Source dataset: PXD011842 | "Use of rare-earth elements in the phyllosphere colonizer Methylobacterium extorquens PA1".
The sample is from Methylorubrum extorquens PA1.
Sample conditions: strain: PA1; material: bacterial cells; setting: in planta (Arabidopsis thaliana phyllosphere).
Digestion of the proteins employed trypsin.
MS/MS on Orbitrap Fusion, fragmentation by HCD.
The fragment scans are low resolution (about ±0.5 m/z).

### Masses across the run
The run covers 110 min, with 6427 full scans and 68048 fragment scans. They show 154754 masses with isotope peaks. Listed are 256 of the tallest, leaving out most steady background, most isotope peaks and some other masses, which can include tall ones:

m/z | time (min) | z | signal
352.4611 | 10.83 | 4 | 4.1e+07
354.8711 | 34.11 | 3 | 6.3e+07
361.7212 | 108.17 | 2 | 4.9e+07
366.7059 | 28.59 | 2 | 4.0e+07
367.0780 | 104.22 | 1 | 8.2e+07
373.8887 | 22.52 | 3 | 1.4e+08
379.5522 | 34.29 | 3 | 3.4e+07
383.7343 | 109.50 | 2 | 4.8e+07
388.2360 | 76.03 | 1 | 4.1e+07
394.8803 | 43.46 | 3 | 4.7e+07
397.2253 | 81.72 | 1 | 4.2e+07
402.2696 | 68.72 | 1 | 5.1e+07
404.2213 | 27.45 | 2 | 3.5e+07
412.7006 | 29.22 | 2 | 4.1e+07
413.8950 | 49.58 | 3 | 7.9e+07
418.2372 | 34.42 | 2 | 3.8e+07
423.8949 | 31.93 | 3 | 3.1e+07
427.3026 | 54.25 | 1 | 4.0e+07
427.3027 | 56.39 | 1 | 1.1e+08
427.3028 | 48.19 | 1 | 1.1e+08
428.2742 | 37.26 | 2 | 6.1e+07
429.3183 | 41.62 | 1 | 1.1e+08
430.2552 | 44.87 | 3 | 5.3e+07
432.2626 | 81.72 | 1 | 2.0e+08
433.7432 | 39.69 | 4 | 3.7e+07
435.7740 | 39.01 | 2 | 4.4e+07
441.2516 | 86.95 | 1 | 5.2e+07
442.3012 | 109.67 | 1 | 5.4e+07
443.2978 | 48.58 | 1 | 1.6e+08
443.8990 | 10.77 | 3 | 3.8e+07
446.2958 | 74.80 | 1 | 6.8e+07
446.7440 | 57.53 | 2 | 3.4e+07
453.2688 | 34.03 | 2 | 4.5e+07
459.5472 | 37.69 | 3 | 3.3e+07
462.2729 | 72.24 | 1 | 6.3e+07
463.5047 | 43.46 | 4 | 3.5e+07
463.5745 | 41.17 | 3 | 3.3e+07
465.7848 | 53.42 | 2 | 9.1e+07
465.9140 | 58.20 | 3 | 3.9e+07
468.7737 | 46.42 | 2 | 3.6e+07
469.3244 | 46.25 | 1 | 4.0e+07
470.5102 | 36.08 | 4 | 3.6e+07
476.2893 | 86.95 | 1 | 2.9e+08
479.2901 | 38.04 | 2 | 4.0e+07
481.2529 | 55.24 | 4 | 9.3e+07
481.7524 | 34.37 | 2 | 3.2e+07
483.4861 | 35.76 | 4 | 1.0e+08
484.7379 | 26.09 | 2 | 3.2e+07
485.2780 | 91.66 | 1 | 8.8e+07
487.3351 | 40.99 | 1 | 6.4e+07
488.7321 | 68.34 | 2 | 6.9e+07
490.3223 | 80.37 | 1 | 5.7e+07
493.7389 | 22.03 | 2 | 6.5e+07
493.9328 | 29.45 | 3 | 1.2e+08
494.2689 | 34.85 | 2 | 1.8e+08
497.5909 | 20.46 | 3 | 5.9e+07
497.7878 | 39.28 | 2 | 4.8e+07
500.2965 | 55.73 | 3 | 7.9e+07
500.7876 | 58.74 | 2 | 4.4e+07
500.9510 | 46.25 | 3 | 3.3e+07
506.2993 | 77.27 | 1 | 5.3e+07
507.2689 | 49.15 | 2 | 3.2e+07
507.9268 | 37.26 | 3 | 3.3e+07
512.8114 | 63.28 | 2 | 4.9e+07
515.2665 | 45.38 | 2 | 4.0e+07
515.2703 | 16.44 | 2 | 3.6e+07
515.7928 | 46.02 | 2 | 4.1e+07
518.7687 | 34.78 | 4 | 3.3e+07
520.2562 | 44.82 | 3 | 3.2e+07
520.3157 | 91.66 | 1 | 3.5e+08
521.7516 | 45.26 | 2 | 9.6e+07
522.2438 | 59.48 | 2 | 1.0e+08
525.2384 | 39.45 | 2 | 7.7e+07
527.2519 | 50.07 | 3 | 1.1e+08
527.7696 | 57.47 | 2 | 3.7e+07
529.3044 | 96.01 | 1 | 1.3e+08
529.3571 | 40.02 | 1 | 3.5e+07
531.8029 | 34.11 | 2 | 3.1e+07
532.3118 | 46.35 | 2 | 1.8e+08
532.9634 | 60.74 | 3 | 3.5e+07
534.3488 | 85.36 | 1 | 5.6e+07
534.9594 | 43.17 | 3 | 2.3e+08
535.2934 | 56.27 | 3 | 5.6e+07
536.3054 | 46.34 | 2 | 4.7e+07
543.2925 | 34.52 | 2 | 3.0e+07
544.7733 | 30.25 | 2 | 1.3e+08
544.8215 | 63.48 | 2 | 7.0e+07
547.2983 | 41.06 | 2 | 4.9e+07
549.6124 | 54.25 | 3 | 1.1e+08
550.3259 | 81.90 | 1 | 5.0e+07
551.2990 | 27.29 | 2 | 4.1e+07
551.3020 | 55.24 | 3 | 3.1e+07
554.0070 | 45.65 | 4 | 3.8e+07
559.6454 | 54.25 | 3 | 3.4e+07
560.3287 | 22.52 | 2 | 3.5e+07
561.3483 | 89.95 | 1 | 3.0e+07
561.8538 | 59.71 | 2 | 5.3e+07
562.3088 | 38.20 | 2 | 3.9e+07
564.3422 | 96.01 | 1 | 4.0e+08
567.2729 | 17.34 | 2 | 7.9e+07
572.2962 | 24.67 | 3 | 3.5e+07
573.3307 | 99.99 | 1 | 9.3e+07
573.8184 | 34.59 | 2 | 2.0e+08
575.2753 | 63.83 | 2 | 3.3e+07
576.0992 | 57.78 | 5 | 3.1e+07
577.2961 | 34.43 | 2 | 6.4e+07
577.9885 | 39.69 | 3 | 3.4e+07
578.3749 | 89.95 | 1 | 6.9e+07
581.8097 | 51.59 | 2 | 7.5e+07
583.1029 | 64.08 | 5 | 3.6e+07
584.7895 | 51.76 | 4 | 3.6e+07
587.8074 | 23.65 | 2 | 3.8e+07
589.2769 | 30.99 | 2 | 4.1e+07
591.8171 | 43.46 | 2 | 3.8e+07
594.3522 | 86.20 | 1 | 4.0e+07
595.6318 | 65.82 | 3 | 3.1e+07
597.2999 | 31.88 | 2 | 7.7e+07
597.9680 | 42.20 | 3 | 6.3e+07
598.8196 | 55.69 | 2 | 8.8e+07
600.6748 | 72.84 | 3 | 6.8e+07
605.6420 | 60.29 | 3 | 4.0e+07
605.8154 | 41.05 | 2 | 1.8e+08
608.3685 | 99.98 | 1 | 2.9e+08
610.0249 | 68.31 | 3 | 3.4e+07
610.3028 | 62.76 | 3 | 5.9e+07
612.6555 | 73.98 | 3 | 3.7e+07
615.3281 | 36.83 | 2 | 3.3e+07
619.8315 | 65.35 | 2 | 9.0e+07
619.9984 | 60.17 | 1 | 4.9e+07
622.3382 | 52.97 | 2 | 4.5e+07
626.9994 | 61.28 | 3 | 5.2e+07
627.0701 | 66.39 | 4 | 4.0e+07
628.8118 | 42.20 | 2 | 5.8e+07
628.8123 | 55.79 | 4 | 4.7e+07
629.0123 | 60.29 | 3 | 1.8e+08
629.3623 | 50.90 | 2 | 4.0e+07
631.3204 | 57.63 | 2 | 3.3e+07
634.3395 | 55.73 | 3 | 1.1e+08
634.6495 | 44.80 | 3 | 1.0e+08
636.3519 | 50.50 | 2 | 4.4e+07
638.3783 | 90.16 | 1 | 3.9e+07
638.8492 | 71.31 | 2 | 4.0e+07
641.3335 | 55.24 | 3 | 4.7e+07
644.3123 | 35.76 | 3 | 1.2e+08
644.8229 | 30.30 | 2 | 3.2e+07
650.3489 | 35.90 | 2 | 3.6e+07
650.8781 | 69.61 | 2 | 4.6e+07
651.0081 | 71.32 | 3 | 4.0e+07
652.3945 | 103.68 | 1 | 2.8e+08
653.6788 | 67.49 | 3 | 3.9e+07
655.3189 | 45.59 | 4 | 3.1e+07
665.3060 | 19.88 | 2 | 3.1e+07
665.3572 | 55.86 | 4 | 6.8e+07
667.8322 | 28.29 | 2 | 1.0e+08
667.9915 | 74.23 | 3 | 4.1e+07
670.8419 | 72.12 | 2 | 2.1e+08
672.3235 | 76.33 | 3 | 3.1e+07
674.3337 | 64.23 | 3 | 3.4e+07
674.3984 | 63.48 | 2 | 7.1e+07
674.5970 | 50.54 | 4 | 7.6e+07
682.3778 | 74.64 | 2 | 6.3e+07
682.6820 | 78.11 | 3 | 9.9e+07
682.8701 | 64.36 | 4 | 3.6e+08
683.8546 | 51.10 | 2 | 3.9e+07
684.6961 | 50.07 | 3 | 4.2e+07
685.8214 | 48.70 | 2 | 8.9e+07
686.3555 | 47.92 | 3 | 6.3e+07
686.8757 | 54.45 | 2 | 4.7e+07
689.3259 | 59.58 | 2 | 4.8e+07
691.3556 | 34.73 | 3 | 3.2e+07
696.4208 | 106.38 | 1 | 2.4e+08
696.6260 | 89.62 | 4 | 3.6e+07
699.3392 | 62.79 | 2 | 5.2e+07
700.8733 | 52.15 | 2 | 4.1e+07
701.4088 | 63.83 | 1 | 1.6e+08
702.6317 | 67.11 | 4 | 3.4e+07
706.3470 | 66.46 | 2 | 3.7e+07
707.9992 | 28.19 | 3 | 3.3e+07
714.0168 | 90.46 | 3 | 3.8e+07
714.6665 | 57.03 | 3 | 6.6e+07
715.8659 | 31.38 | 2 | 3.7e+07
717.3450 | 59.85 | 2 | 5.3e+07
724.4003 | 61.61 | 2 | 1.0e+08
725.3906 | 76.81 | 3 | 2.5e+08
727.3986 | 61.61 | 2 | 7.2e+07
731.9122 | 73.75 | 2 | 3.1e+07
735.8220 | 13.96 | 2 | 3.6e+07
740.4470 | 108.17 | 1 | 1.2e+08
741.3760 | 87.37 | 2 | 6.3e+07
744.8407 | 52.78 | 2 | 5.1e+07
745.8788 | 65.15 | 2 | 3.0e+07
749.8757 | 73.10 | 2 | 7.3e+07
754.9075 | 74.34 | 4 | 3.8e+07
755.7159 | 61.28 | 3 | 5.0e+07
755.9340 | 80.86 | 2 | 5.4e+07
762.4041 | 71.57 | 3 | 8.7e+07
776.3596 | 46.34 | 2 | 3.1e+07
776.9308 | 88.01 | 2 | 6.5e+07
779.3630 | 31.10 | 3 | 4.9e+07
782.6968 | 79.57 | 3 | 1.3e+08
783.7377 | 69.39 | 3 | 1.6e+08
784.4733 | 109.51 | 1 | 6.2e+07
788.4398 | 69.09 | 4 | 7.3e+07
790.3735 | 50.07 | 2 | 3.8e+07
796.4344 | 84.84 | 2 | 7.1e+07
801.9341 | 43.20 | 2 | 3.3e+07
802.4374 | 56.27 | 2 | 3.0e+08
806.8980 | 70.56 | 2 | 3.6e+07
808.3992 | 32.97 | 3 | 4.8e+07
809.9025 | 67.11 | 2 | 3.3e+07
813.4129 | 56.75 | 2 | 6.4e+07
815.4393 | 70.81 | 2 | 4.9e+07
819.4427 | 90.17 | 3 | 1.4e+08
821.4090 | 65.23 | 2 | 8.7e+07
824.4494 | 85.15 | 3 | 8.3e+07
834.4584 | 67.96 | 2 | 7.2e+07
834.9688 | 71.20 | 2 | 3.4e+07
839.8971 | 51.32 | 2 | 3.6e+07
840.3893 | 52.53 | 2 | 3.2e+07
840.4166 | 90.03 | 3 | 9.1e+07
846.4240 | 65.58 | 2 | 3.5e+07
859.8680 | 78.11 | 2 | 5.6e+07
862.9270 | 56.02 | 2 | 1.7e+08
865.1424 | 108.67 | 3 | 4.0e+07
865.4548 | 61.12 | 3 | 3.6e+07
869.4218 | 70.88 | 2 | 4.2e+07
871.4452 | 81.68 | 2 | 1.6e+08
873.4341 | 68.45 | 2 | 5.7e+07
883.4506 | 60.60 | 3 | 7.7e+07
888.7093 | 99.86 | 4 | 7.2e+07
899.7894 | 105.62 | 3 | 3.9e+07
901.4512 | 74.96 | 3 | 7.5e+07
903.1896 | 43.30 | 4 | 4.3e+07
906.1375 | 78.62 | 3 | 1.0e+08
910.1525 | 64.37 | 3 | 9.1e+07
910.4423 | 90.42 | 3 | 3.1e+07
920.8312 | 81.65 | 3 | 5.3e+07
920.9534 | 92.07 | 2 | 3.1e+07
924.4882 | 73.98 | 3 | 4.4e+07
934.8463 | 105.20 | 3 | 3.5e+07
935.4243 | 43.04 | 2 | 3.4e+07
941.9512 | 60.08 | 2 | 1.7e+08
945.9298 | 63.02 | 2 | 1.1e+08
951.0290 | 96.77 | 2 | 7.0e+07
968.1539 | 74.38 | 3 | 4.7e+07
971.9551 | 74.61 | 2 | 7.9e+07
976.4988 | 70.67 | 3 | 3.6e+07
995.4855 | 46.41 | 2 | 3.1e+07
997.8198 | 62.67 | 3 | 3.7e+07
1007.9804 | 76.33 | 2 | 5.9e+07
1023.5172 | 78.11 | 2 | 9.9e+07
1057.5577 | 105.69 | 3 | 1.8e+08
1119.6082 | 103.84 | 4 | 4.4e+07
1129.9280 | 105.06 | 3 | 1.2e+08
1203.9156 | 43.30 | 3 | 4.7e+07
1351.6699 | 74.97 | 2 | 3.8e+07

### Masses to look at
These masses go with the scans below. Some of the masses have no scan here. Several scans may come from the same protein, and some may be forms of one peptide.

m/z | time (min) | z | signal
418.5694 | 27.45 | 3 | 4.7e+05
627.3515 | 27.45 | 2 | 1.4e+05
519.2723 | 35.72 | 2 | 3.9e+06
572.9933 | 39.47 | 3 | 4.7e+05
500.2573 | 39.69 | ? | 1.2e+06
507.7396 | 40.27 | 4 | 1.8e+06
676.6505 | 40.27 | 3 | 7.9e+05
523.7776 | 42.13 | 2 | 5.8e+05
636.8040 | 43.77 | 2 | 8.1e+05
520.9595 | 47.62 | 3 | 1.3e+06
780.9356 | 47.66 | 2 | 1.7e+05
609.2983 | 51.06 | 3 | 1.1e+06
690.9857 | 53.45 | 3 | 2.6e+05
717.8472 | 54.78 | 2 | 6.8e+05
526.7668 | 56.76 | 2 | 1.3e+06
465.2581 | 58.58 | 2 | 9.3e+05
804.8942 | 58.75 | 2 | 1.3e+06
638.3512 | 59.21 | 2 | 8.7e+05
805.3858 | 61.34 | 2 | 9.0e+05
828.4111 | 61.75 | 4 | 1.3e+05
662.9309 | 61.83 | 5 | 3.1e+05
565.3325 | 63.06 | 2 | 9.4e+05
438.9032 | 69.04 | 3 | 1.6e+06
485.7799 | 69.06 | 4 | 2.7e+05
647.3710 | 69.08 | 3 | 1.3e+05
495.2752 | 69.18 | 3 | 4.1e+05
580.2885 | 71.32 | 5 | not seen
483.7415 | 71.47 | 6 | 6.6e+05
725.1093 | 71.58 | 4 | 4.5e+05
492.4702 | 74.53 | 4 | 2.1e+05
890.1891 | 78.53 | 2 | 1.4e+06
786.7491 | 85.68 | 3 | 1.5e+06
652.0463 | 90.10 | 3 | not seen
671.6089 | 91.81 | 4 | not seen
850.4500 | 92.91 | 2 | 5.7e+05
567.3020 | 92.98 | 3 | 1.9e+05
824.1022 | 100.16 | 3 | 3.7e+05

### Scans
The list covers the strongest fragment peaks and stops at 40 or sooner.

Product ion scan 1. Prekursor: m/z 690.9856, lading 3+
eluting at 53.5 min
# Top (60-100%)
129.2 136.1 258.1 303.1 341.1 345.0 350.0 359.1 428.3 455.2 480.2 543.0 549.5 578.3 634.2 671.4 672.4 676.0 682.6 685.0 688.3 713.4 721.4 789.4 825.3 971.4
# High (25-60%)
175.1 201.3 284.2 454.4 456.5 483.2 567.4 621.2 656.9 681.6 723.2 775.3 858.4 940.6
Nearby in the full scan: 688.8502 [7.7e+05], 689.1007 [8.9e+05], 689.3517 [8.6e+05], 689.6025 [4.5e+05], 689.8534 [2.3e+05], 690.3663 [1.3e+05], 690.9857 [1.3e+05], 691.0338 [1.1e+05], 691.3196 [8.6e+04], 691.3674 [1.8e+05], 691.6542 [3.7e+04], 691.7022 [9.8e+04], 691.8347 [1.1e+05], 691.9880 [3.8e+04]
Labelled peaks:
mz,ion
175.1,y1
303.1,y2
721.4,y6
858.4,y7
971.4,y8
723.2,y13++
345.0,b3
480.2,b9++
676.0,b13++
685.0,p-H2O+++
Ranking:
- [Carbamyl]-SLTSHGFNAAALHGDMDQR - very weak
Source protein: DEAD-box ATP-dependent RNA helicase RhpA (KEC54_22425, A0AAX3WCS8, Methylorubrum extorquens), if the peptide is right

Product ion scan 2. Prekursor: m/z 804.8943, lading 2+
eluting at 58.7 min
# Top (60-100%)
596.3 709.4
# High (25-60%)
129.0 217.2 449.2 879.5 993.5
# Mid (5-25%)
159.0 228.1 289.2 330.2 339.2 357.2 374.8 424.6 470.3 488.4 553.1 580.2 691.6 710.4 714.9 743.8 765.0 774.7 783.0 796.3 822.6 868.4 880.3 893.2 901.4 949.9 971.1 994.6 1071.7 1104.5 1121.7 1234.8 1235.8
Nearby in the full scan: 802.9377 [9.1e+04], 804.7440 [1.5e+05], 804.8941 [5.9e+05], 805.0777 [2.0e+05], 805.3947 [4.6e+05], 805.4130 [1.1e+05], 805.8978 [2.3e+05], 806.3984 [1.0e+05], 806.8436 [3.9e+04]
Labelled peaks:
mz,ion
289.2,y2
449.2,y3
596.3,y4
709.4,y5
822.6,y6
879.5,y7
993.5,y8
1121.7,y9
1234.8,y10
159.0,b2
488.4,b5
1104.5,y9-NH3
228.1,b3-H2O
357.2,b4-H2O
470.3,b5-H2O
710.4,y5 M+1
880.3,y7 M+1
994.6,y8 M+1
Ranking:
- SASELQNGIIFC[Carbamidomethyl]NR - very strong
Source protein: DEAD-box ATP-dependent RNA helicase RhpA (KEC54_22425, A0AAX3WCS8, Methylorubrum extorquens)

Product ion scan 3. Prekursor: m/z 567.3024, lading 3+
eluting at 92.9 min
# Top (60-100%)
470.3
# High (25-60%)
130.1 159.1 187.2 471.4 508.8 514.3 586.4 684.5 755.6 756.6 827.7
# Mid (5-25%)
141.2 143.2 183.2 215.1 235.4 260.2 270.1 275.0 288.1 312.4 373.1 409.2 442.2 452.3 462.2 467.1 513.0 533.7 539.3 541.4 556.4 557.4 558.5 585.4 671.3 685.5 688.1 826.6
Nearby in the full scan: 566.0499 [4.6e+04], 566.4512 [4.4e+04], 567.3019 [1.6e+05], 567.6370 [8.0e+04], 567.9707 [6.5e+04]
Labelled peaks:
mz,ion
470.3,y4
585.4,y5
684.5,y6
755.6,y7
826.6,y8
187.2,b2
288.1,b3
508.8,b10++
558.5,b11++
452.3,y4-H2O
260.2,y2 or a3
471.4,y4 M+1
756.6,y7 M+1
Ranking:
- ADTIEASWAAVDPLLK - very strong
Source protein: Glucose-6-phosphate 1-dehydrogenase (zwf, B7KNZ6, Methylorubrum extorquens)

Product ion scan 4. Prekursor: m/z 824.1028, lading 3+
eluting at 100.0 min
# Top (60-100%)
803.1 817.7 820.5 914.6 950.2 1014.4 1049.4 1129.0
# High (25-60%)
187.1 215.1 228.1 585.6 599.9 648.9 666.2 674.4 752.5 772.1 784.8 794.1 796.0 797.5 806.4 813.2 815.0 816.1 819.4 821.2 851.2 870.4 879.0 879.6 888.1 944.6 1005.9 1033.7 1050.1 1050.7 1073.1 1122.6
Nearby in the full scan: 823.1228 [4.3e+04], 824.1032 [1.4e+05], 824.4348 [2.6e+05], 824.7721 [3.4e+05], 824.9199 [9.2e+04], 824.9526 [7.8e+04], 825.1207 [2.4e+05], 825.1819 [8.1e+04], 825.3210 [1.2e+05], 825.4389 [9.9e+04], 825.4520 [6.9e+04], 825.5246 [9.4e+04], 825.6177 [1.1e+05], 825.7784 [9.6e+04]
Labelled peaks:
mz,ion
794.1,y14++
879.0,y16++
914.6,y17++
950.2,y18++
1014.4,y19++
1049.4,y20++
1129.0,y22++
215.1,b2
187.1,a2
Ranking:
- DVSAAQAAGLTNAIIDRLTLDEGR - strong
Source protein: Gamma-glutamyl phosphate reductase (proA, A9W6Q2, Methylorubrum extorquens)

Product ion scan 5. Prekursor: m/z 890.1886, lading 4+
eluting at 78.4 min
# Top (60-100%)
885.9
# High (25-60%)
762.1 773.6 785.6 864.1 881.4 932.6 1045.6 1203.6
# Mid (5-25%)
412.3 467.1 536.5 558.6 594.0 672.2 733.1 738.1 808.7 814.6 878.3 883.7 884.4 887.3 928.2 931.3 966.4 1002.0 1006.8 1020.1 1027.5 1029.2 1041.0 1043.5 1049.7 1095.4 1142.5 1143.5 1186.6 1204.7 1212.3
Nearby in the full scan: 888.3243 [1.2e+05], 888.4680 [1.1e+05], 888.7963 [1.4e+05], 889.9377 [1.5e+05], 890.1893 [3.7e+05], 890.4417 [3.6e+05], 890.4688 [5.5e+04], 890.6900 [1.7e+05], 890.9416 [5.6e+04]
Labelled peaks: no assignments
Ranking: unassigned

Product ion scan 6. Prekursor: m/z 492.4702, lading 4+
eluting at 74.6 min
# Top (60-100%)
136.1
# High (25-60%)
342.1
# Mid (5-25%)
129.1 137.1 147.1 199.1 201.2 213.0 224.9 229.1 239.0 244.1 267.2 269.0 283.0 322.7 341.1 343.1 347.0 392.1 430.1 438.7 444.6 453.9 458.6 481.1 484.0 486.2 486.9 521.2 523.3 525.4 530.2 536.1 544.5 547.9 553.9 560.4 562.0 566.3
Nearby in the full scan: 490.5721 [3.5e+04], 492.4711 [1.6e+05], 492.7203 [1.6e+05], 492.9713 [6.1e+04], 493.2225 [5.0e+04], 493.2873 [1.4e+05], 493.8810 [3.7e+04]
Labelled peaks: no assignments
Ranking: no reliable match

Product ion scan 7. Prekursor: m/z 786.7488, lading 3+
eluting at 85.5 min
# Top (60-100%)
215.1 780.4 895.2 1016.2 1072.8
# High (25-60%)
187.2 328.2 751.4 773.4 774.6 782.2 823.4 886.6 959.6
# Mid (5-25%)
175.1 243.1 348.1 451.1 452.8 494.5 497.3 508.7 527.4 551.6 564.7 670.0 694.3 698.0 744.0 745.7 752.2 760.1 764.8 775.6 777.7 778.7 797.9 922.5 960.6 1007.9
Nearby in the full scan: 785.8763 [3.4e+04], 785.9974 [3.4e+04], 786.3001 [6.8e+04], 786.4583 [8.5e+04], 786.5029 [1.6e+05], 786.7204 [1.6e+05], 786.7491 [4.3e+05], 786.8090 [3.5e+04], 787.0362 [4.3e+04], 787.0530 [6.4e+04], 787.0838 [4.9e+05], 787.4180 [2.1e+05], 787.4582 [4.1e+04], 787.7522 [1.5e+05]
Labelled peaks:
mz,ion
175.1,y1
451.1,y3
694.3,y5
823.4,y6
922.5,y7
564.7,y14+++
895.2,y15++
959.6,y16++
1016.2,y17++
1072.8,y18++
215.1,b2
328.2,b3
527.4,b9++
187.2,a2
Ranking:
- TLILEPTRELAAQVEENFER - very strong
Source protein: DEAD-box ATP-dependent RNA helicase RhpA (KEC54_22425, A0AAX3WCS8, Methylorubrum extorquens)

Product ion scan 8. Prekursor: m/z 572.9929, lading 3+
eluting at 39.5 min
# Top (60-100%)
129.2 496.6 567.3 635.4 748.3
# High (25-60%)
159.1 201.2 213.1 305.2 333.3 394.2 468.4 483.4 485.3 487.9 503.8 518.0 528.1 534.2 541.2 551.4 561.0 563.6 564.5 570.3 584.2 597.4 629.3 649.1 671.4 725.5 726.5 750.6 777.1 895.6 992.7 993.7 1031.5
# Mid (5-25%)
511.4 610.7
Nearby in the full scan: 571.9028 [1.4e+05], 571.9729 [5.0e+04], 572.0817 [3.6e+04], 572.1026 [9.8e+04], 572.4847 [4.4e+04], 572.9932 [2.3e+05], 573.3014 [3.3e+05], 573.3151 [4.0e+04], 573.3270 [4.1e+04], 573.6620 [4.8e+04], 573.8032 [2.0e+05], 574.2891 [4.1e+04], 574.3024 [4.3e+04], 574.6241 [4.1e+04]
Labelled peaks:
mz,ion
305.2,y3
748.3,y8
895.6,y9
992.7,y10
496.6,y10++
561.0,y11++
468.4,b4
597.4,b5
725.5,b6
485.3,b8++
671.4,b12++
750.6,b14++
129.2,a1 or y1-H2O
567.3,p-H2O+++
Ranking:
- RVVIEKPFGSDLASAK - very strong
Source protein: Glucose-6-phosphate 1-dehydrogenase (zwf, B7KNZ6, Methylorubrum extorquens)

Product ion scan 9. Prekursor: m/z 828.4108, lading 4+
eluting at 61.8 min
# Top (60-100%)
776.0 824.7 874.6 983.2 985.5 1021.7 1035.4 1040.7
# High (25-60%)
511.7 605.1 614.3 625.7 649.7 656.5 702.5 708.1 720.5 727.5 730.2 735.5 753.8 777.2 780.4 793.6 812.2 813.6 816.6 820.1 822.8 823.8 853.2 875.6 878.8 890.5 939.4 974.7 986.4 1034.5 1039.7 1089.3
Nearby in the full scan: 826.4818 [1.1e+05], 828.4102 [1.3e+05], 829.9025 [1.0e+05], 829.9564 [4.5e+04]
Labelled peaks:
mz,ion
874.6,y9
1021.7,y10
939.4,y18++
983.2,b18++
1039.7,b19++
1089.3,b20++
875.6,y9 M+1
Ranking:
- PDAC[Carbamidomethyl]VHDTPDTPKTPAC[Carbamidomethyl]TLVIFGAGGDLTKR - strong
Source protein: Glucose-6-phosphate 1-dehydrogenase (zwf, B7KNZ6, Methylorubrum extorquens)

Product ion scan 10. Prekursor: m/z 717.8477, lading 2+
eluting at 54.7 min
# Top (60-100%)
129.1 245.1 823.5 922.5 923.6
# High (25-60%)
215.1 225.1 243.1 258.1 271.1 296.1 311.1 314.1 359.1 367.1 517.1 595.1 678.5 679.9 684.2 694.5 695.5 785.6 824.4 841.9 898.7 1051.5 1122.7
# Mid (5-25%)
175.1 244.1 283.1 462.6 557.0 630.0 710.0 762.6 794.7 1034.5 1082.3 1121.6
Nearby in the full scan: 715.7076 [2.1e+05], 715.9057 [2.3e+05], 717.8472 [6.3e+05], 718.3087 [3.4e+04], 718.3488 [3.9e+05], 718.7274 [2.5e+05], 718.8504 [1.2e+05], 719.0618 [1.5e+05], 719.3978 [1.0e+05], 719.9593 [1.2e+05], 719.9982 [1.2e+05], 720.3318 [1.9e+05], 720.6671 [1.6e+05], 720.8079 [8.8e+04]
Against scan 7, this peptide measures about 923.54 Da lighter. Recurring here: that scan's y1, y5, y6 and y7.
Labelled peaks:
mz,ion
175.1,y1
694.5,y5
823.5,y6
922.5,y7
1121.6,y9
243.1,b2
314.1,b3
225.1,b2-H2O
296.1,b3-H2O
367.1,b4-H2O
215.1,a2
695.5,y5 M+1
824.4,y6 M+1
Ranking:
- ELAAQVEENFER - very strong
Source protein: DEAD-box ATP-dependent RNA helicase RhpA (KEC54_22425, A0AAX3WCS8, Methylorubrum extorquens)

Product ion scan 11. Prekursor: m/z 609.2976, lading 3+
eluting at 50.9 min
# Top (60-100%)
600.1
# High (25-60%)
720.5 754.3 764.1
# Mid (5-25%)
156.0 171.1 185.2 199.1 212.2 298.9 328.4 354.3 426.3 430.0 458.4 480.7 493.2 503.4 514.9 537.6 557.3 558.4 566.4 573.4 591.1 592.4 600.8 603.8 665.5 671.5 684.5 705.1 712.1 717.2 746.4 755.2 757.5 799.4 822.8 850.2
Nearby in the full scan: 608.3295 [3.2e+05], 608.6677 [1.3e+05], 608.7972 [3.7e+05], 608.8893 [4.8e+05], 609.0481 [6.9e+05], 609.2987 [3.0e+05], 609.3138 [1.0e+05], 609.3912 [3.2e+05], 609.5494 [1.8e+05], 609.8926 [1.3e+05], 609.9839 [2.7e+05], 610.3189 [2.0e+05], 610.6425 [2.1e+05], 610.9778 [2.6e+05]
Labelled peaks: no assignments
Ranking: no reliable match

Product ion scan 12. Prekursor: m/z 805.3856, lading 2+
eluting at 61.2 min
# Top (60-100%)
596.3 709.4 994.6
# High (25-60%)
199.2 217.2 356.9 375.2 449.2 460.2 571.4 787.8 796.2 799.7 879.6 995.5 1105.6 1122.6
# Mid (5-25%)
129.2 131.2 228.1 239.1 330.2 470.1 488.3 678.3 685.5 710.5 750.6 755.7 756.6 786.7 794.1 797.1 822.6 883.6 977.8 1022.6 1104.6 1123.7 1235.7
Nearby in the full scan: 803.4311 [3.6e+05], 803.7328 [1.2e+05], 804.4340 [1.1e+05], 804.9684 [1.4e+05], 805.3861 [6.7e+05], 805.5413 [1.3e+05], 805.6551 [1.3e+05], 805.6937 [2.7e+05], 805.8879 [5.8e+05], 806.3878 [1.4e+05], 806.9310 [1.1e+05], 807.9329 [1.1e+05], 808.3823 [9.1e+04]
Compared with scan 2, the neutral mass is about 0.98 Da heavier. The peaks in common include that scan's b5, y3, y4, y5, y6 and y7.
Labelled peaks:
mz,ion
449.2,y3
596.3,y4
709.4,y5
822.6,y6
879.6,y7
994.6,y8
1122.6,y9
1235.7,y10
375.2,b4
488.3,b5
1105.6,y9-NH3
228.1,b3-H2O
131.2,a2
460.2,a5
796.2,p-H2O++
710.5,y5 M+1
995.5,y8 M+1
1123.7,y9 M+1
Ranking:
- SASELQN[Deamidated]GIIFC[Carbamidomethyl]NR - strong
Source protein: DEAD-box ATP-dependent RNA helicase RhpA (KEC54_22425, A0AAX3WCS8, Methylorubrum extorquens)

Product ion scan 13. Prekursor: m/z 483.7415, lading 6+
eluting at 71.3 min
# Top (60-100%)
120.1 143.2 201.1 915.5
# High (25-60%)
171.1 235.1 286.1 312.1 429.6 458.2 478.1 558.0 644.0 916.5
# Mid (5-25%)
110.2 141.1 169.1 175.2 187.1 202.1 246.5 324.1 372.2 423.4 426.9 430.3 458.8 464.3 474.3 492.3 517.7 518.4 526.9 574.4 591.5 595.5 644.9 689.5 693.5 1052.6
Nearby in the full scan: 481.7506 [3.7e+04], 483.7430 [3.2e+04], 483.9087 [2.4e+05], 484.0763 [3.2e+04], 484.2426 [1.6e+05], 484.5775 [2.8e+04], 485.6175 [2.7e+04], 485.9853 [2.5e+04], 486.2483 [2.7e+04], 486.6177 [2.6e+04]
Labelled peaks:
mz,ion
175.2,y1
312.1,y2
574.4,y4
689.5,y5
915.5,y7
458.2,y7++
1052.6,y8
526.9,y8++
595.5,y9++
644.0,y10++
693.5,y11++
171.1,b2
286.1,b3
143.2,a2
110.2,H immonium
120.1,F immonium
916.5,y7 M+1
Ranking:
- GLDIPAVSHVFNFDVPHHPEDYVHR - strong
Source protein: DEAD-box ATP-dependent RNA helicase RhpA (KEC54_22425, A0AAX3WCS8, Methylorubrum extorquens)

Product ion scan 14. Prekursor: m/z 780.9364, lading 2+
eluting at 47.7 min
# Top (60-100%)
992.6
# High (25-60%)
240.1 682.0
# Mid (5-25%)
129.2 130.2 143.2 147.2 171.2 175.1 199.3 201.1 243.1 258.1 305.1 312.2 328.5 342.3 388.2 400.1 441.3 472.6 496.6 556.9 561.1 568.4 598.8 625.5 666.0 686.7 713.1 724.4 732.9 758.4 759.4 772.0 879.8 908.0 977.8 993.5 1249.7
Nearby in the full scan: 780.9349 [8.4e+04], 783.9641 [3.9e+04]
Relative to scan 8, this peptide measures about 156.10 Da lighter. The peaks in common include scan 8's y3, y10 and y11++. Shifted by that mass: scan 8's b4 to 312.2 (b3 here), b5 to 441.3 (b4 here).
Labelled peaks:
mz,ion
147.2,y1
305.1,y3
992.6,y10
561.1,y11++
1249.7,y12
625.5,y12++
682.0,y13++
199.3,b2
312.2,b3
441.3,b4
129.2,y1-H2O
201.1,y2-NH3
171.2,a2
772.0,p-H2O++
993.5,y10 M+1
Ranking:
- VVIEKPFGSDLASAK - very strong
Source protein: Glucose-6-phosphate 1-dehydrogenase (zwf, B7KNZ6, Methylorubrum extorquens)

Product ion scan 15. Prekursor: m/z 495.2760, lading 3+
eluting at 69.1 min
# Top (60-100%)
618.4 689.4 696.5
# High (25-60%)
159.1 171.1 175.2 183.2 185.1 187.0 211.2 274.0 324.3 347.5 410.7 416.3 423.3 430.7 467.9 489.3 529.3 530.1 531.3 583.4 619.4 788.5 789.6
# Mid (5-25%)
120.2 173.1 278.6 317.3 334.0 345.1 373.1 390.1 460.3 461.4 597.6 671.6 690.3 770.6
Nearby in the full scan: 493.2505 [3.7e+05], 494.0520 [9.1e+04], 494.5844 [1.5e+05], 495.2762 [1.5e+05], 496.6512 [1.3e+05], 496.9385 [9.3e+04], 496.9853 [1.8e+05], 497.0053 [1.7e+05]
Labelled peaks:
mz,ion
175.2,y1
317.3,y3
416.3,y4
531.3,y5
618.4,y6
689.4,y7
788.5,y8
373.1,b4
583.4,b6
696.5,b7
489.3,p-H2O+++
619.4,y6 M+1
690.3,y7 M+1
Ranking:
- SGEVPLLVASDVAAR - very strong
Source protein: DEAD-box ATP-dependent RNA helicase RhpA (KEC54_22425, A0AAX3WCS8, Methylorubrum extorquens)

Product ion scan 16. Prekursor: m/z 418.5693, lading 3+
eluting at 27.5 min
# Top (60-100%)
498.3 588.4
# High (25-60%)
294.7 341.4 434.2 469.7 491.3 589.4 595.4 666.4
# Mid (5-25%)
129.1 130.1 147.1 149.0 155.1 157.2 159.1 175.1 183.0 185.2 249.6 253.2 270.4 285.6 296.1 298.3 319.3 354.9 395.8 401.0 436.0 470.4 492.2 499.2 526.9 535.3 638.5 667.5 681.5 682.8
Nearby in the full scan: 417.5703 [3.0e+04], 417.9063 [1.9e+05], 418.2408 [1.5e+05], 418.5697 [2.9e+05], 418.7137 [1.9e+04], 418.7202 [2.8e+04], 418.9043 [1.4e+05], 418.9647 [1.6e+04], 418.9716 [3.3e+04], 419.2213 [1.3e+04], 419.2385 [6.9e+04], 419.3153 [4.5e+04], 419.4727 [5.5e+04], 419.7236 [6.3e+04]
Labelled peaks:
mz,ion
175.1,y1
434.2,y4
491.3,y5
588.4,y6
294.7,y6++
498.3,b4
595.4,b5
298.3,b5++
666.4,b6
157.2,y1-H2O
253.2,b2-NH3
492.2,y5 M+1
499.2,b4 M+1
589.4,y6 M+1
667.5,b6 M+1
Ranking:
- LRIDPAPGSATR - very strong
Source protein: Glucose-6-phosphate 1-dehydrogenase (zwf, B7KNZ6, Methylorubrum extorquens)

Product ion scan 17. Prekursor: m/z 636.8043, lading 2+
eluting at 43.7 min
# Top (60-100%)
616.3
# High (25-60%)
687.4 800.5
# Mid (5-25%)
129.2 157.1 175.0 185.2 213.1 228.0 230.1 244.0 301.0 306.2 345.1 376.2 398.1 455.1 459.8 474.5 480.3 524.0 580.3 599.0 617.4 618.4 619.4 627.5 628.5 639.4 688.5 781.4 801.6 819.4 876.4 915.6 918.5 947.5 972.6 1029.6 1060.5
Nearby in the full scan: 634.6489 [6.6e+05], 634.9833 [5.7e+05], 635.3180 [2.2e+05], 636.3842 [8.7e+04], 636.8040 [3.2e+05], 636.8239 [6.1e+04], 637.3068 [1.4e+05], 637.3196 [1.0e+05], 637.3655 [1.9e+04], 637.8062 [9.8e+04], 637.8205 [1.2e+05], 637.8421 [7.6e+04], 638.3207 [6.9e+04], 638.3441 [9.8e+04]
Labelled peaks:
mz,ion
306.2,y2
616.3,y5
687.4,y6
800.5,y7
915.6,y8
972.6,y9
1029.6,y10
129.2,b2
244.0,b3
157.1,y1-H2O
455.1,b6-H2O
639.4,b8-H2O
617.4,y5 M+1
688.5,y6 M+1
801.6,y7 M+1
Ranking:
- GADGGDLAPNVMR - very strong
Source protein: Glucose-6-phosphate 1-dehydrogenase (zwf, B7KNZ6, Methylorubrum extorquens)

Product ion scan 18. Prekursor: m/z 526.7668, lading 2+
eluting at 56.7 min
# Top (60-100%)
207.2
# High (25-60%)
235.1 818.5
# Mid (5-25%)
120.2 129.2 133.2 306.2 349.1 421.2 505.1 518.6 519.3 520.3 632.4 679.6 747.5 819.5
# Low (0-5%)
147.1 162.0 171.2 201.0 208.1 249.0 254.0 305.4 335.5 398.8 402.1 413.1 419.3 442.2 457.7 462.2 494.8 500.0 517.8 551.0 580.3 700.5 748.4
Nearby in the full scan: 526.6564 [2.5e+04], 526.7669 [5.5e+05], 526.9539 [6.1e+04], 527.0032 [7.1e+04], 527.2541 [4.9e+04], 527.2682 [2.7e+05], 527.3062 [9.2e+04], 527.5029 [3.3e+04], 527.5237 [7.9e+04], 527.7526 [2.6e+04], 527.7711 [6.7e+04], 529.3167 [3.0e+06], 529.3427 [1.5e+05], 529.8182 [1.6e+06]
Labelled peaks:
mz,ion
147.1,y1
349.1,y3
462.2,y4
519.3,y5
632.4,y6
747.5,y7
818.5,y8
235.1,b2
306.2,b3
421.2,b4
129.2,y1-H2O
207.2,a2
517.8,p-H2O++
120.2,F immonium
748.4,y7 M+1
819.5,y8 M+1
Ranking:
- SFADLGLSDK - very strong
Source protein: DEAD-box ATP-dependent RNA helicase RhpA (KEC54_22425, A0AAX3WCS8, Methylorubrum extorquens)

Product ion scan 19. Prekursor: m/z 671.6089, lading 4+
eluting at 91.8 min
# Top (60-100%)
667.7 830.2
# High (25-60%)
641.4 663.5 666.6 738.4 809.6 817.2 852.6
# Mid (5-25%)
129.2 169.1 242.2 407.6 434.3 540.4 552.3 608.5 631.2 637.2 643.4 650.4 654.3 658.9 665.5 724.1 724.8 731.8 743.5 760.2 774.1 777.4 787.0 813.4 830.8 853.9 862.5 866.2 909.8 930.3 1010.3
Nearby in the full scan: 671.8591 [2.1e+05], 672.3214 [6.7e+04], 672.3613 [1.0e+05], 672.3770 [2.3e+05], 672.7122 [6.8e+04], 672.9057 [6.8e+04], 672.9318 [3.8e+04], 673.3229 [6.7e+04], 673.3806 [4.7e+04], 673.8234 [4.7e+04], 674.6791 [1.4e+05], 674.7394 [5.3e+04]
Labelled peaks:
mz,ion
552.3,y10++
666.6,y12++
724.1,y13++
817.2,y15++
852.6,y16++
1010.3,y19++
830.2,y23+++
665.5,b6
434.3,b8++
540.4,y5-H2O
169.1,a2
Ranking:
- PVLNLKSDLADADDLETLMAGIGRR - strong
Source protein: Gamma-glutamyl phosphate reductase (proA, A9W6Q2, Methylorubrum extorquens)

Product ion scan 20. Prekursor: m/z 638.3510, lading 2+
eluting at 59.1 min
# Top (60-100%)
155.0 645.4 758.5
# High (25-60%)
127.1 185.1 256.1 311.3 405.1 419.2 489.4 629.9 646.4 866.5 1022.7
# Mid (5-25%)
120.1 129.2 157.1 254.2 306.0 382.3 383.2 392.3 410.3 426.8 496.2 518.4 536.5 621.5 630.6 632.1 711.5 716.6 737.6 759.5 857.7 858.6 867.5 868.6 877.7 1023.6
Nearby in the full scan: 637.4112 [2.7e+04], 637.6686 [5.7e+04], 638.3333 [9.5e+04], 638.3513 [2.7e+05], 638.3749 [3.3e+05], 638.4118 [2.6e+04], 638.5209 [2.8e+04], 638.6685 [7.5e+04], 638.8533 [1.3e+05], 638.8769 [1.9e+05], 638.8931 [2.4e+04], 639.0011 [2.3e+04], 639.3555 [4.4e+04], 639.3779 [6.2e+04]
Labelled peaks:
mz,ion
496.2,y4
737.6,y6
866.5,y7
1022.7,y9
155.0,b2
254.2,b3
311.3,b4
410.3,b5
129.2,y1-H2O
392.3,b5-H2O
127.1,a2
382.3,a5
120.1,F immonium
867.5,y7 M+1
1023.6,y9 M+1
Ranking:
- GPVGVEQLTTFK - very strong
Source protein: Gamma-glutamyl phosphate reductase (proA, A9W6Q2, Methylorubrum extorquens)

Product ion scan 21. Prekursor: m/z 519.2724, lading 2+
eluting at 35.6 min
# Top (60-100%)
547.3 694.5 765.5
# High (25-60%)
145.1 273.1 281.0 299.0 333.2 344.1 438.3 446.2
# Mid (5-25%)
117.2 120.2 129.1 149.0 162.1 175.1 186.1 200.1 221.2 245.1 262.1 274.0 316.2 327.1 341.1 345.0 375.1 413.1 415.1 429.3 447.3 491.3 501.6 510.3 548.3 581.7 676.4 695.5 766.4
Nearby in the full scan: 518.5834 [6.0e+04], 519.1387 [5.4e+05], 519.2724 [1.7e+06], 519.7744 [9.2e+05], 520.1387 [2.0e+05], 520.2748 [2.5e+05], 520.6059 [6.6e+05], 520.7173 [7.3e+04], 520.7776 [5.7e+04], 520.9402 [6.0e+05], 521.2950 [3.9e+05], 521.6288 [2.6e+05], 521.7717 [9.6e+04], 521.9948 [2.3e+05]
Labelled peaks:
mz,ion
175.1,y1
262.1,y2
333.2,y3
446.2,y4
547.3,y5
694.5,y6
765.5,y7
145.1,b2
273.1,b3
344.1,b4
491.3,b5
429.3,y4-NH3
676.4,y6-H2O
327.1,b4-NH3
245.1,a3 or y2-NH3
510.3,p-H2O++
120.2,F immonium
447.3,y4 M+1
548.3,y5 M+1
695.5,y6 M+1
766.4,y7 M+1
Ranking:
- SGQAFTLASR - very strong
Source protein: DEAD-box ATP-dependent RNA helicase RhpA (KEC54_22425, A0AAX3WCS8, Methylorubrum extorquens)

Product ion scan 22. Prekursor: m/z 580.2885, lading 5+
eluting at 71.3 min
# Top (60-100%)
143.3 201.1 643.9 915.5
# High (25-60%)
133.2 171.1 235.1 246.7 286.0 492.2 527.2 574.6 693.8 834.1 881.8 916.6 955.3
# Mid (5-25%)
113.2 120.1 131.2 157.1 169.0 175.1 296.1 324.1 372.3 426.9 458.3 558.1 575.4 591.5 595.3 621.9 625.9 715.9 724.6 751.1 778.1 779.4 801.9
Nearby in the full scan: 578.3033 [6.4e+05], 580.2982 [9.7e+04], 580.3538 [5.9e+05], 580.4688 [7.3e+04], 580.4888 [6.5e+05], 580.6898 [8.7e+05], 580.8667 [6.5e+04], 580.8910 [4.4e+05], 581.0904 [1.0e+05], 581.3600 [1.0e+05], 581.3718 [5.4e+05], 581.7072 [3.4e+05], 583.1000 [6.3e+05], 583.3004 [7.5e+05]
The same neutral mass as scan 13, in a different charge state and at about the same time. Shared peaks include that scan's b2, b3, y1, y4, y7, y7++, y9++ and y10++.
Labelled peaks:
mz,ion
175.1,y1
574.6,y4
915.5,y7
458.3,y7++
595.3,y9++
643.9,y10++
751.1,y12++
881.8,y14++
955.3,y15++
715.9,y17+++
834.1,y21+++
171.1,b2
286.0,b3
625.9,b12++
143.3,a2
157.1,y1-H2O or y2++
120.1,F immonium
916.6,y7 M+1
Ranking:
- GLDIPAVSHVFNFDVPHHPEDYVHR - very strong
Source protein: DEAD-box ATP-dependent RNA helicase RhpA (KEC54_22425, A0AAX3WCS8, Methylorubrum extorquens)

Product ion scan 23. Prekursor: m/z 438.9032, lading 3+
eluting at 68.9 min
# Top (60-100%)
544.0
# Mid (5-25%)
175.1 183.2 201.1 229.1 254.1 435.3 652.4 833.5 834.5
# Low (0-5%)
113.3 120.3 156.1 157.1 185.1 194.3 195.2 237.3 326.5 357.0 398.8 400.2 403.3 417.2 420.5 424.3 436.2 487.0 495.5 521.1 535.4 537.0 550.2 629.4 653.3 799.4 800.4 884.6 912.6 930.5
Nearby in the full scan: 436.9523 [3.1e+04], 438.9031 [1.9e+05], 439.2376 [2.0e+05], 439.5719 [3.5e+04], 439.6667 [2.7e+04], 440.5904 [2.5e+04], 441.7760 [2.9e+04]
Labelled peaks:
mz,ion
175.1,y1
435.3,y3
833.5,y6
495.5,y7++
544.0,y8++
229.1,b2
157.1,y1-H2O
201.1,a2
436.2,y3 M+1
834.5,y6 M+1
Ranking:
- IDPRPWDFIR - very strong
Source protein: Glucose-6-phosphate 1-dehydrogenase (zwf, B7KNZ6, Methylorubrum extorquens)

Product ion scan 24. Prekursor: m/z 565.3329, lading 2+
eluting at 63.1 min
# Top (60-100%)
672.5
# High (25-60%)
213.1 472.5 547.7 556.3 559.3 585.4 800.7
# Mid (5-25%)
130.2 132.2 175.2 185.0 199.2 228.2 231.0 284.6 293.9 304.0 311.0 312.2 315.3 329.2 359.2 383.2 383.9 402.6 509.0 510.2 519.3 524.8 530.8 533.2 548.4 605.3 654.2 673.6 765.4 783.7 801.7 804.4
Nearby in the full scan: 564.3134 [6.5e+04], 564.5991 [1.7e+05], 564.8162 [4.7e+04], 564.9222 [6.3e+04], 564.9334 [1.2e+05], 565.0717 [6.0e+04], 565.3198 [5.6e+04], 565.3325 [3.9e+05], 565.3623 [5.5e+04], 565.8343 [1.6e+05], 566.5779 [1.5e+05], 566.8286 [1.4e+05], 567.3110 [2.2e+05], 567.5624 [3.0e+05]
Labelled peaks:
mz,ion
175.2,y1
359.2,y3
472.5,y4
585.4,y5
672.5,y6
800.7,y7
231.0,b2
213.1,b2-H2O
312.2,b3-H2O
556.3,p-H2O++
673.6,y6 M+1
801.7,y7 M+1
Ranking:
- ETVQSILAIR - very strong
Source protein: Glucose-6-phosphate 1-dehydrogenase (zwf, B7KNZ6, Methylorubrum extorquens)

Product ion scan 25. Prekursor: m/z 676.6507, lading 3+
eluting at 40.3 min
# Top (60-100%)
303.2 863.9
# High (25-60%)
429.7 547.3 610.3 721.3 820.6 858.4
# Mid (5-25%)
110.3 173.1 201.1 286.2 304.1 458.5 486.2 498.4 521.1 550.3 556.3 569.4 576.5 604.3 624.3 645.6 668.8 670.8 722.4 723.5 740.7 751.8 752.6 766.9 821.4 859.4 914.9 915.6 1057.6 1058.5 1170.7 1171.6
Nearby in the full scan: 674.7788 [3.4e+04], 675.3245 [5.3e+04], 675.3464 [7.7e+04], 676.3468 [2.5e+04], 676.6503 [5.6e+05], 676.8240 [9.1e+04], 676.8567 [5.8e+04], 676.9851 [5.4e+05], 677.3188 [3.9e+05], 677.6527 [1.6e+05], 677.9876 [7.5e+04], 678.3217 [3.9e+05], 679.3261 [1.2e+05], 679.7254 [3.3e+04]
Labelled peaks:
mz,ion
303.2,y2
721.3,y6
858.4,y7
429.7,y7++
751.8,y14++
820.6,y15++
547.3,y15+++
610.3,y17+++
201.1,b2
915.6,b9
458.5,b9++
1057.6,b11
1170.7,b12
740.7,b15++
286.2,y2-NH3
645.6,b13-H2O++
173.1,a2
498.4,a5
863.9,y16++ or b17++
670.8,p-H2O+++
110.3,H immonium
722.4,y6 M+1
859.4,y7 M+1
1171.6,b12 M+1
Ranking:
- SLTSHGFNAAALHGDMDQR - very strong
Source protein: DEAD-box ATP-dependent RNA helicase RhpA (KEC54_22425, A0AAX3WCS8, Methylorubrum extorquens)

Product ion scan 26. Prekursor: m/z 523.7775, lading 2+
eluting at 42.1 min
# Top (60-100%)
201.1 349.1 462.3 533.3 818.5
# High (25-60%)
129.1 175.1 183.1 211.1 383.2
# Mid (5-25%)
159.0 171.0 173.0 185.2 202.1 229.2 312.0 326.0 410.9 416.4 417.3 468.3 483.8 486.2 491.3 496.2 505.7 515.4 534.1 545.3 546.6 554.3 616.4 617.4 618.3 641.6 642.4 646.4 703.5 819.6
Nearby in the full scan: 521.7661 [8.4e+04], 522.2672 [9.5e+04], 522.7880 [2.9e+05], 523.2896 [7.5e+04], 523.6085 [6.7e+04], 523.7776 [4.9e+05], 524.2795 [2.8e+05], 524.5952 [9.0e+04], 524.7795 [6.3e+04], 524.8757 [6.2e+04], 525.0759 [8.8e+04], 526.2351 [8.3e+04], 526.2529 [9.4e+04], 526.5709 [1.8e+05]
Labelled peaks:
mz,ion
175.1,y1
349.1,y3
462.3,y4
533.3,y5
646.4,y6
703.5,y7
818.5,y8
229.2,b2
211.1,b2-H2O
383.2,b4-H2O
496.2,b5-H2O
201.1,a2
534.1,y5 M+1
819.6,y8 M+1
Ranking:
- EVDGLALSSR - very strong
Source protein: Pantothenate synthetase (panC, A0A2N9ASB0, Methylorubrum extorquens)

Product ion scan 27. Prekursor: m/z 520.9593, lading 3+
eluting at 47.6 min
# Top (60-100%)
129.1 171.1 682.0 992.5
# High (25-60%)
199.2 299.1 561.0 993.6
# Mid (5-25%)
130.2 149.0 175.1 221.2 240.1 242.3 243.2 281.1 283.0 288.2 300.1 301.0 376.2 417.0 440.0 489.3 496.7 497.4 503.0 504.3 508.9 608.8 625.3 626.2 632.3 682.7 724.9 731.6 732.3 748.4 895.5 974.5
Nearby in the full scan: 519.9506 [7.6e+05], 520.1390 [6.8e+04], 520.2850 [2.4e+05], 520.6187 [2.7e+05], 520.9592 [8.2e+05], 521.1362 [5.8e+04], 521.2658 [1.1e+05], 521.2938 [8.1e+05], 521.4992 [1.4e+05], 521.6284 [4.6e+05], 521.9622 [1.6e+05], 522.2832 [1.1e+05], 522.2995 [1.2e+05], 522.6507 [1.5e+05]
Same neutral mass as scan 14, at another charge and at about the same time. Recurring here: that scan's b2, y10, y11++, y12++ and y13++.
Labelled peaks:
mz,ion
376.2,y4
489.3,y5
748.4,y8
895.5,y9
992.5,y10
496.7,y10++
561.0,y11++
625.3,y12++
682.0,y13++
731.6,y14++
199.2,b2
221.2,b4++
129.1,y1-H2O
288.2,y3-NH3
974.5,y10-H2O
171.1,a2
993.6,y10 M+1
Ranking:
- VVIEKPFGSDLASAK - very strong
Source protein: Glucose-6-phosphate 1-dehydrogenase (zwf, B7KNZ6, Methylorubrum extorquens)

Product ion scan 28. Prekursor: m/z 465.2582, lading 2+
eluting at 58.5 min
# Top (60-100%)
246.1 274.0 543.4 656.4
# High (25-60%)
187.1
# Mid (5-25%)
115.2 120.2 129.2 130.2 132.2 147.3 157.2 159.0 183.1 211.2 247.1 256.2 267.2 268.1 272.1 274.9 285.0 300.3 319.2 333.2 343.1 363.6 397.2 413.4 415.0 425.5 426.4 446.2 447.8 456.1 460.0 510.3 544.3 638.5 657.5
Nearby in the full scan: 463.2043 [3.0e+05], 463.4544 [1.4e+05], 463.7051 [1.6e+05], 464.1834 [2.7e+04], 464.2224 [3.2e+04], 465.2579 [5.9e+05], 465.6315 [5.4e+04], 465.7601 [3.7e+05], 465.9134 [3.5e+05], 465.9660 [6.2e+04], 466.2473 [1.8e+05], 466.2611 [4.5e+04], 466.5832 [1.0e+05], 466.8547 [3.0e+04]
Labelled peaks:
mz,ion
147.3,y1
333.2,y3
446.2,y4
543.4,y5
272.1,y5++
656.4,y6
274.0,b2
129.2,y1-H2O
130.2,y1-NH3
638.5,y6-H2O
256.2,b2-H2O
246.1,a2
159.0,W immonium
544.3,y5 M+1
657.5,y6 M+1
Ranking:
- SWLPLGEK - very strong
Source protein: Glucose-6-phosphate 1-dehydrogenase (zwf, B7KNZ6, Methylorubrum extorquens)

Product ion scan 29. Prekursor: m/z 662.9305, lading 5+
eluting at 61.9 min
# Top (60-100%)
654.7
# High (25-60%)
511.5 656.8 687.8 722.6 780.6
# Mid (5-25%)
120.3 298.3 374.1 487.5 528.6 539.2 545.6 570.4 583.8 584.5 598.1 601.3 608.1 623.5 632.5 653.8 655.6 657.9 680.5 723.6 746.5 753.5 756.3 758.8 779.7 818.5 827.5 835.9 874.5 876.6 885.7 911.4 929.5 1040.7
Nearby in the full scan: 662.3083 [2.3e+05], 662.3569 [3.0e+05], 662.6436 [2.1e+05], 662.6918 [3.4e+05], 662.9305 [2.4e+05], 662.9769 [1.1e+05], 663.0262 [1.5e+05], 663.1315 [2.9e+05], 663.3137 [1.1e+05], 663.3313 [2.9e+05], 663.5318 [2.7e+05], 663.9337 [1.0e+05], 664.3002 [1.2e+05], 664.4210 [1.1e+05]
Labelled peaks:
mz,ion
632.5,y5
746.5,y7
874.5,y9
511.5,y10++
653.8,b12++
687.8,b19-NH3+++ or b19-H2O+++
120.3,F immonium
Ranking:
- PDAC[Carbamidomethyl]VHDTPDTPKTPAC[Carbamidomethyl]TLVIFGAGGDLTKR - weak
Source protein: Glucose-6-phosphate 1-dehydrogenase (zwf, B7KNZ6, Methylorubrum extorquens), if the peptide is right

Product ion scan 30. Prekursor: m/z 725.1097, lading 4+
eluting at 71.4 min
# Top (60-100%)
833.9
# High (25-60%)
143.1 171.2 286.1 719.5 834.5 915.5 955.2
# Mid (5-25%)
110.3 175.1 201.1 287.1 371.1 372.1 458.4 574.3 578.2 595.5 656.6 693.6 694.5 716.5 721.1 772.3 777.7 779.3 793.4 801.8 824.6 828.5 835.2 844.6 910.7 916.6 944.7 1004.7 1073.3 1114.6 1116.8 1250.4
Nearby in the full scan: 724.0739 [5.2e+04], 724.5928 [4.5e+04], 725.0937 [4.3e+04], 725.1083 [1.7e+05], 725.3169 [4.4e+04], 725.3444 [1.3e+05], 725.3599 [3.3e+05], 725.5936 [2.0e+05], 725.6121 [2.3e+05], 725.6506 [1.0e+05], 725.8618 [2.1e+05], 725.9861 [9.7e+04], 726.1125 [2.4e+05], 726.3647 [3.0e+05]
The same neutral mass as scan 22, in a different charge state and at about the same time. Shared peaks include scan 22's b3, y1, y4, y7, y7++, y9++, y15++ and y21+++.
Labelled peaks:
mz,ion
175.1,y1
574.3,y4
915.5,y7
458.4,y7++
595.5,y9++
693.6,y11++
824.6,y13++
955.2,y15++
1004.7,y16++
1073.3,y17++
1116.8,y18++
801.8,y20+++
1250.4,y21++
833.9,y21+++
171.2,b2
286.1,b3
143.1,a2
110.3,H immonium
916.6,y7 M+1
Ranking:
- GLDIPAVSHVFNFDVPHHPEDYVHR - very strong
Source protein: DEAD-box ATP-dependent RNA helicase RhpA (KEC54_22425, A0AAX3WCS8, Methylorubrum extorquens)

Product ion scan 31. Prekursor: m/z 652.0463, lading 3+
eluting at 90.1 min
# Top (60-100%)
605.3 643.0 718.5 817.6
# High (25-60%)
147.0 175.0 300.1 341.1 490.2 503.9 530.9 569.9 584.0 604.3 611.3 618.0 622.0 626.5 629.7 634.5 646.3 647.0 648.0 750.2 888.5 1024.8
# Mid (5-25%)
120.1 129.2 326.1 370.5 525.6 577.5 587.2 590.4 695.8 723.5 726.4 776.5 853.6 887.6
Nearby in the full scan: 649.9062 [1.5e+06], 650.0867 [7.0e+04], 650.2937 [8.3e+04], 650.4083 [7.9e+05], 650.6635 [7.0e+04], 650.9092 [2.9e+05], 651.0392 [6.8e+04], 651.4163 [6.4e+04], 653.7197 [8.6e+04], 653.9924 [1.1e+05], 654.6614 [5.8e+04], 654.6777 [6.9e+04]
Labelled peaks:
mz,ion
175.0,y1
490.2,y4
605.3,y5
718.5,y6
817.6,y7
525.6,b5
626.5,b6
1024.8,b10
503.9,b10-H2O++
587.2,y10++ or y5-H2O
646.3,p-H2O+++
Ranking:
- GKLLLTGVELLVIDEADR - very strong
Source protein: DEAD-box ATP-dependent RNA helicase RhpA (KEC54_22425, A0AAX3WCS8, Methylorubrum extorquens)

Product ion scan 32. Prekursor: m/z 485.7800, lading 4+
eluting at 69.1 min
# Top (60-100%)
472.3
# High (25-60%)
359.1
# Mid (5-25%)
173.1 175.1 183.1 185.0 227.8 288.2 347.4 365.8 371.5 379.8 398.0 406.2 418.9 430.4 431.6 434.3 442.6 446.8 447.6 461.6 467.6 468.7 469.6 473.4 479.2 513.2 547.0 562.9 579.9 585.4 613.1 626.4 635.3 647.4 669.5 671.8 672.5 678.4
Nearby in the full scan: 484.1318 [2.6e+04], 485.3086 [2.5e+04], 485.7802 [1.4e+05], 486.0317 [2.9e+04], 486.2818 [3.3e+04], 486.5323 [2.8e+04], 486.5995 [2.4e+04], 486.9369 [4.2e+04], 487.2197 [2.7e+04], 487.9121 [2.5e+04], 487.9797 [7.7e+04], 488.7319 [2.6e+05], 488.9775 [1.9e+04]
Compared with scan 24, this peptide measures about 810.44 Da heavier. Recurring here: scan 24's y1, y3, y4, y5 and y6.
Labelled peaks:
mz,ion
175.1,y1
288.2,y2
359.1,y3
472.3,y4
585.4,y5
672.5,y6
513.2,b4
406.2,b7++
678.4,b12++
473.4,y4 M+1
Ranking:
- IDHFLGKETVQSILAIR - very strong
Source protein: Glucose-6-phosphate 1-dehydrogenase (zwf, B7KNZ6, Methylorubrum extorquens)

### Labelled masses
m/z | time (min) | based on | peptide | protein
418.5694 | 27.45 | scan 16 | LRIDPAPGSATR | zwf
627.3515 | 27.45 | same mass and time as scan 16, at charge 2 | LRIDPAPGSATR | zwf
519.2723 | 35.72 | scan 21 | SGQAFTLASR | DEAD-box ATP-dependent RNA helicase RhpA (A0AAX3WCS8)
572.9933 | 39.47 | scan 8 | RVVIEKPFGSDLASAK | zwf
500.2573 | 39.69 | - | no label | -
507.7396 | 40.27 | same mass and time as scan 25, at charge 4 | SLTSHGFNAAALHGDMDQR | DEAD-box ATP-dependent RNA helicase RhpA (A0AAX3WCS8)
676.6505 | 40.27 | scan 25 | SLTSHGFNAAALHGDMDQR | DEAD-box ATP-dependent RNA helicase RhpA (A0AAX3WCS8)
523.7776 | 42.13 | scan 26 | EVDGLALSSR | panC
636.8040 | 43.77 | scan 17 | GADGGDLAPNVMR | zwf
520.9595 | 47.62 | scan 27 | VVIEKPFGSDLASAK | zwf
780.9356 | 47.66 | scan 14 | VVIEKPFGSDLASAK | zwf
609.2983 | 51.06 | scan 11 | no label | -
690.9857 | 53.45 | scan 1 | [Carbamyl]-SLTSHGFNAAALHGDMDQR (only a guess) | DEAD-box ATP-dependent RNA helicase RhpA (A0AAX3WCS8), if the peptide is right
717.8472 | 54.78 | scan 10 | ELAAQVEENFER | DEAD-box ATP-dependent RNA helicase RhpA (A0AAX3WCS8)
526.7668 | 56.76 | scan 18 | SFADLGLSDK | DEAD-box ATP-dependent RNA helicase RhpA (A0AAX3WCS8)
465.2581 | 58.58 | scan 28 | SWLPLGEK | zwf
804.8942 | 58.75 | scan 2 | SASELQNGIIFC[Carbamidomethyl]NR | DEAD-box ATP-dependent RNA helicase RhpA (A0AAX3WCS8)
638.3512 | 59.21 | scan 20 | GPVGVEQLTTFK | proA
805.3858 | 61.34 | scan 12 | SASELQN[Deamidated]GIIFC[Carbamidomethyl]NR | DEAD-box ATP-dependent RNA helicase RhpA (A0AAX3WCS8)
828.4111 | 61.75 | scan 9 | PDAC[Carbamidomethyl]VHDTPDTPKTPAC[Carbamidomethyl]TLVIFGAGGDLTKR | zwf
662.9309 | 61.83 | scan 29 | PDAC[Carbamidomethyl]VHDTPDTPKTPAC[Carbamidomethyl]TLVIFGAGGDLTKR (uncertain) | zwf, if the peptide is right
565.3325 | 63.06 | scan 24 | ETVQSILAIR | zwf
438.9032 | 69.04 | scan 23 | IDPRPWDFIR | zwf
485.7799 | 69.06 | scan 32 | IDHFLGKETVQSILAIR | zwf
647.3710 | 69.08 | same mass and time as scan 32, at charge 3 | IDHFLGKETVQSILAIR | zwf
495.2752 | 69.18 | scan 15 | SGEVPLLVASDVAAR | DEAD-box ATP-dependent RNA helicase RhpA (A0AAX3WCS8)
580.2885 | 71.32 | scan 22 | GLDIPAVSHVFNFDVPHHPEDYVHR | DEAD-box ATP-dependent RNA helicase RhpA (A0AAX3WCS8)
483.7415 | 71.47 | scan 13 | GLDIPAVSHVFNFDVPHHPEDYVHR | DEAD-box ATP-dependent RNA helicase RhpA (A0AAX3WCS8)
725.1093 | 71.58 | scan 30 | GLDIPAVSHVFNFDVPHHPEDYVHR | DEAD-box ATP-dependent RNA helicase RhpA (A0AAX3WCS8)
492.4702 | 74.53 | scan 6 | no label | -
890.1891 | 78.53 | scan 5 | no label | -
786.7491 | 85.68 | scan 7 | TLILEPTRELAAQVEENFER | DEAD-box ATP-dependent RNA helicase RhpA (A0AAX3WCS8)
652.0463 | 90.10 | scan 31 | GKLLLTGVELLVIDEADR | DEAD-box ATP-dependent RNA helicase RhpA (A0AAX3WCS8)
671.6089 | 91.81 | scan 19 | PVLNLKSDLADADDLETLMAGIGRR | proA
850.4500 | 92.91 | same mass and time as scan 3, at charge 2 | ADTIEASWAAVDPLLK | zwf
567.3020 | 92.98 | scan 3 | ADTIEASWAAVDPLLK | zwf
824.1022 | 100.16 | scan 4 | DVSAAQAAGLTNAIIDRLTLDEGR | proA

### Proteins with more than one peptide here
- Scans 2, 7, 10, 12, 13, 15, 18, 21, 22, 25, 30 and 31: 9 peptides of DEAD-box ATP-dependent RNA helicase RhpA (KEC54_22425, A0AAX3WCS8, Methylorubrum extorquens). These scans cover residues 2-11, 75-94, 140-157, 241-254, 264-282, 293-332 and 342-351 of its 519 residues. Scan 1 may belong here too.
- Scans 3, 8, 9, 14, 16, 17, 23, 24, 27, 28 and 32: 10 peptides of Glucose-6-phosphate 1-dehydrogenase (zwf, B7KNZ6, Methylorubrum extorquens). These scans cover residues 2-32, 90-99, 159-174, 192-208, 375-399, 450-465 and 495-502 of its 502 residues. Scan 29 may belong here too.
- Scans 4, 19 and 20: 3 peptides of Gamma-glutamyl phosphate reductase (proA, A9W6Q2, Methylorubrum extorquens). These scans cover residues 2-26, 67-90 and 410-421 of its 432 residues.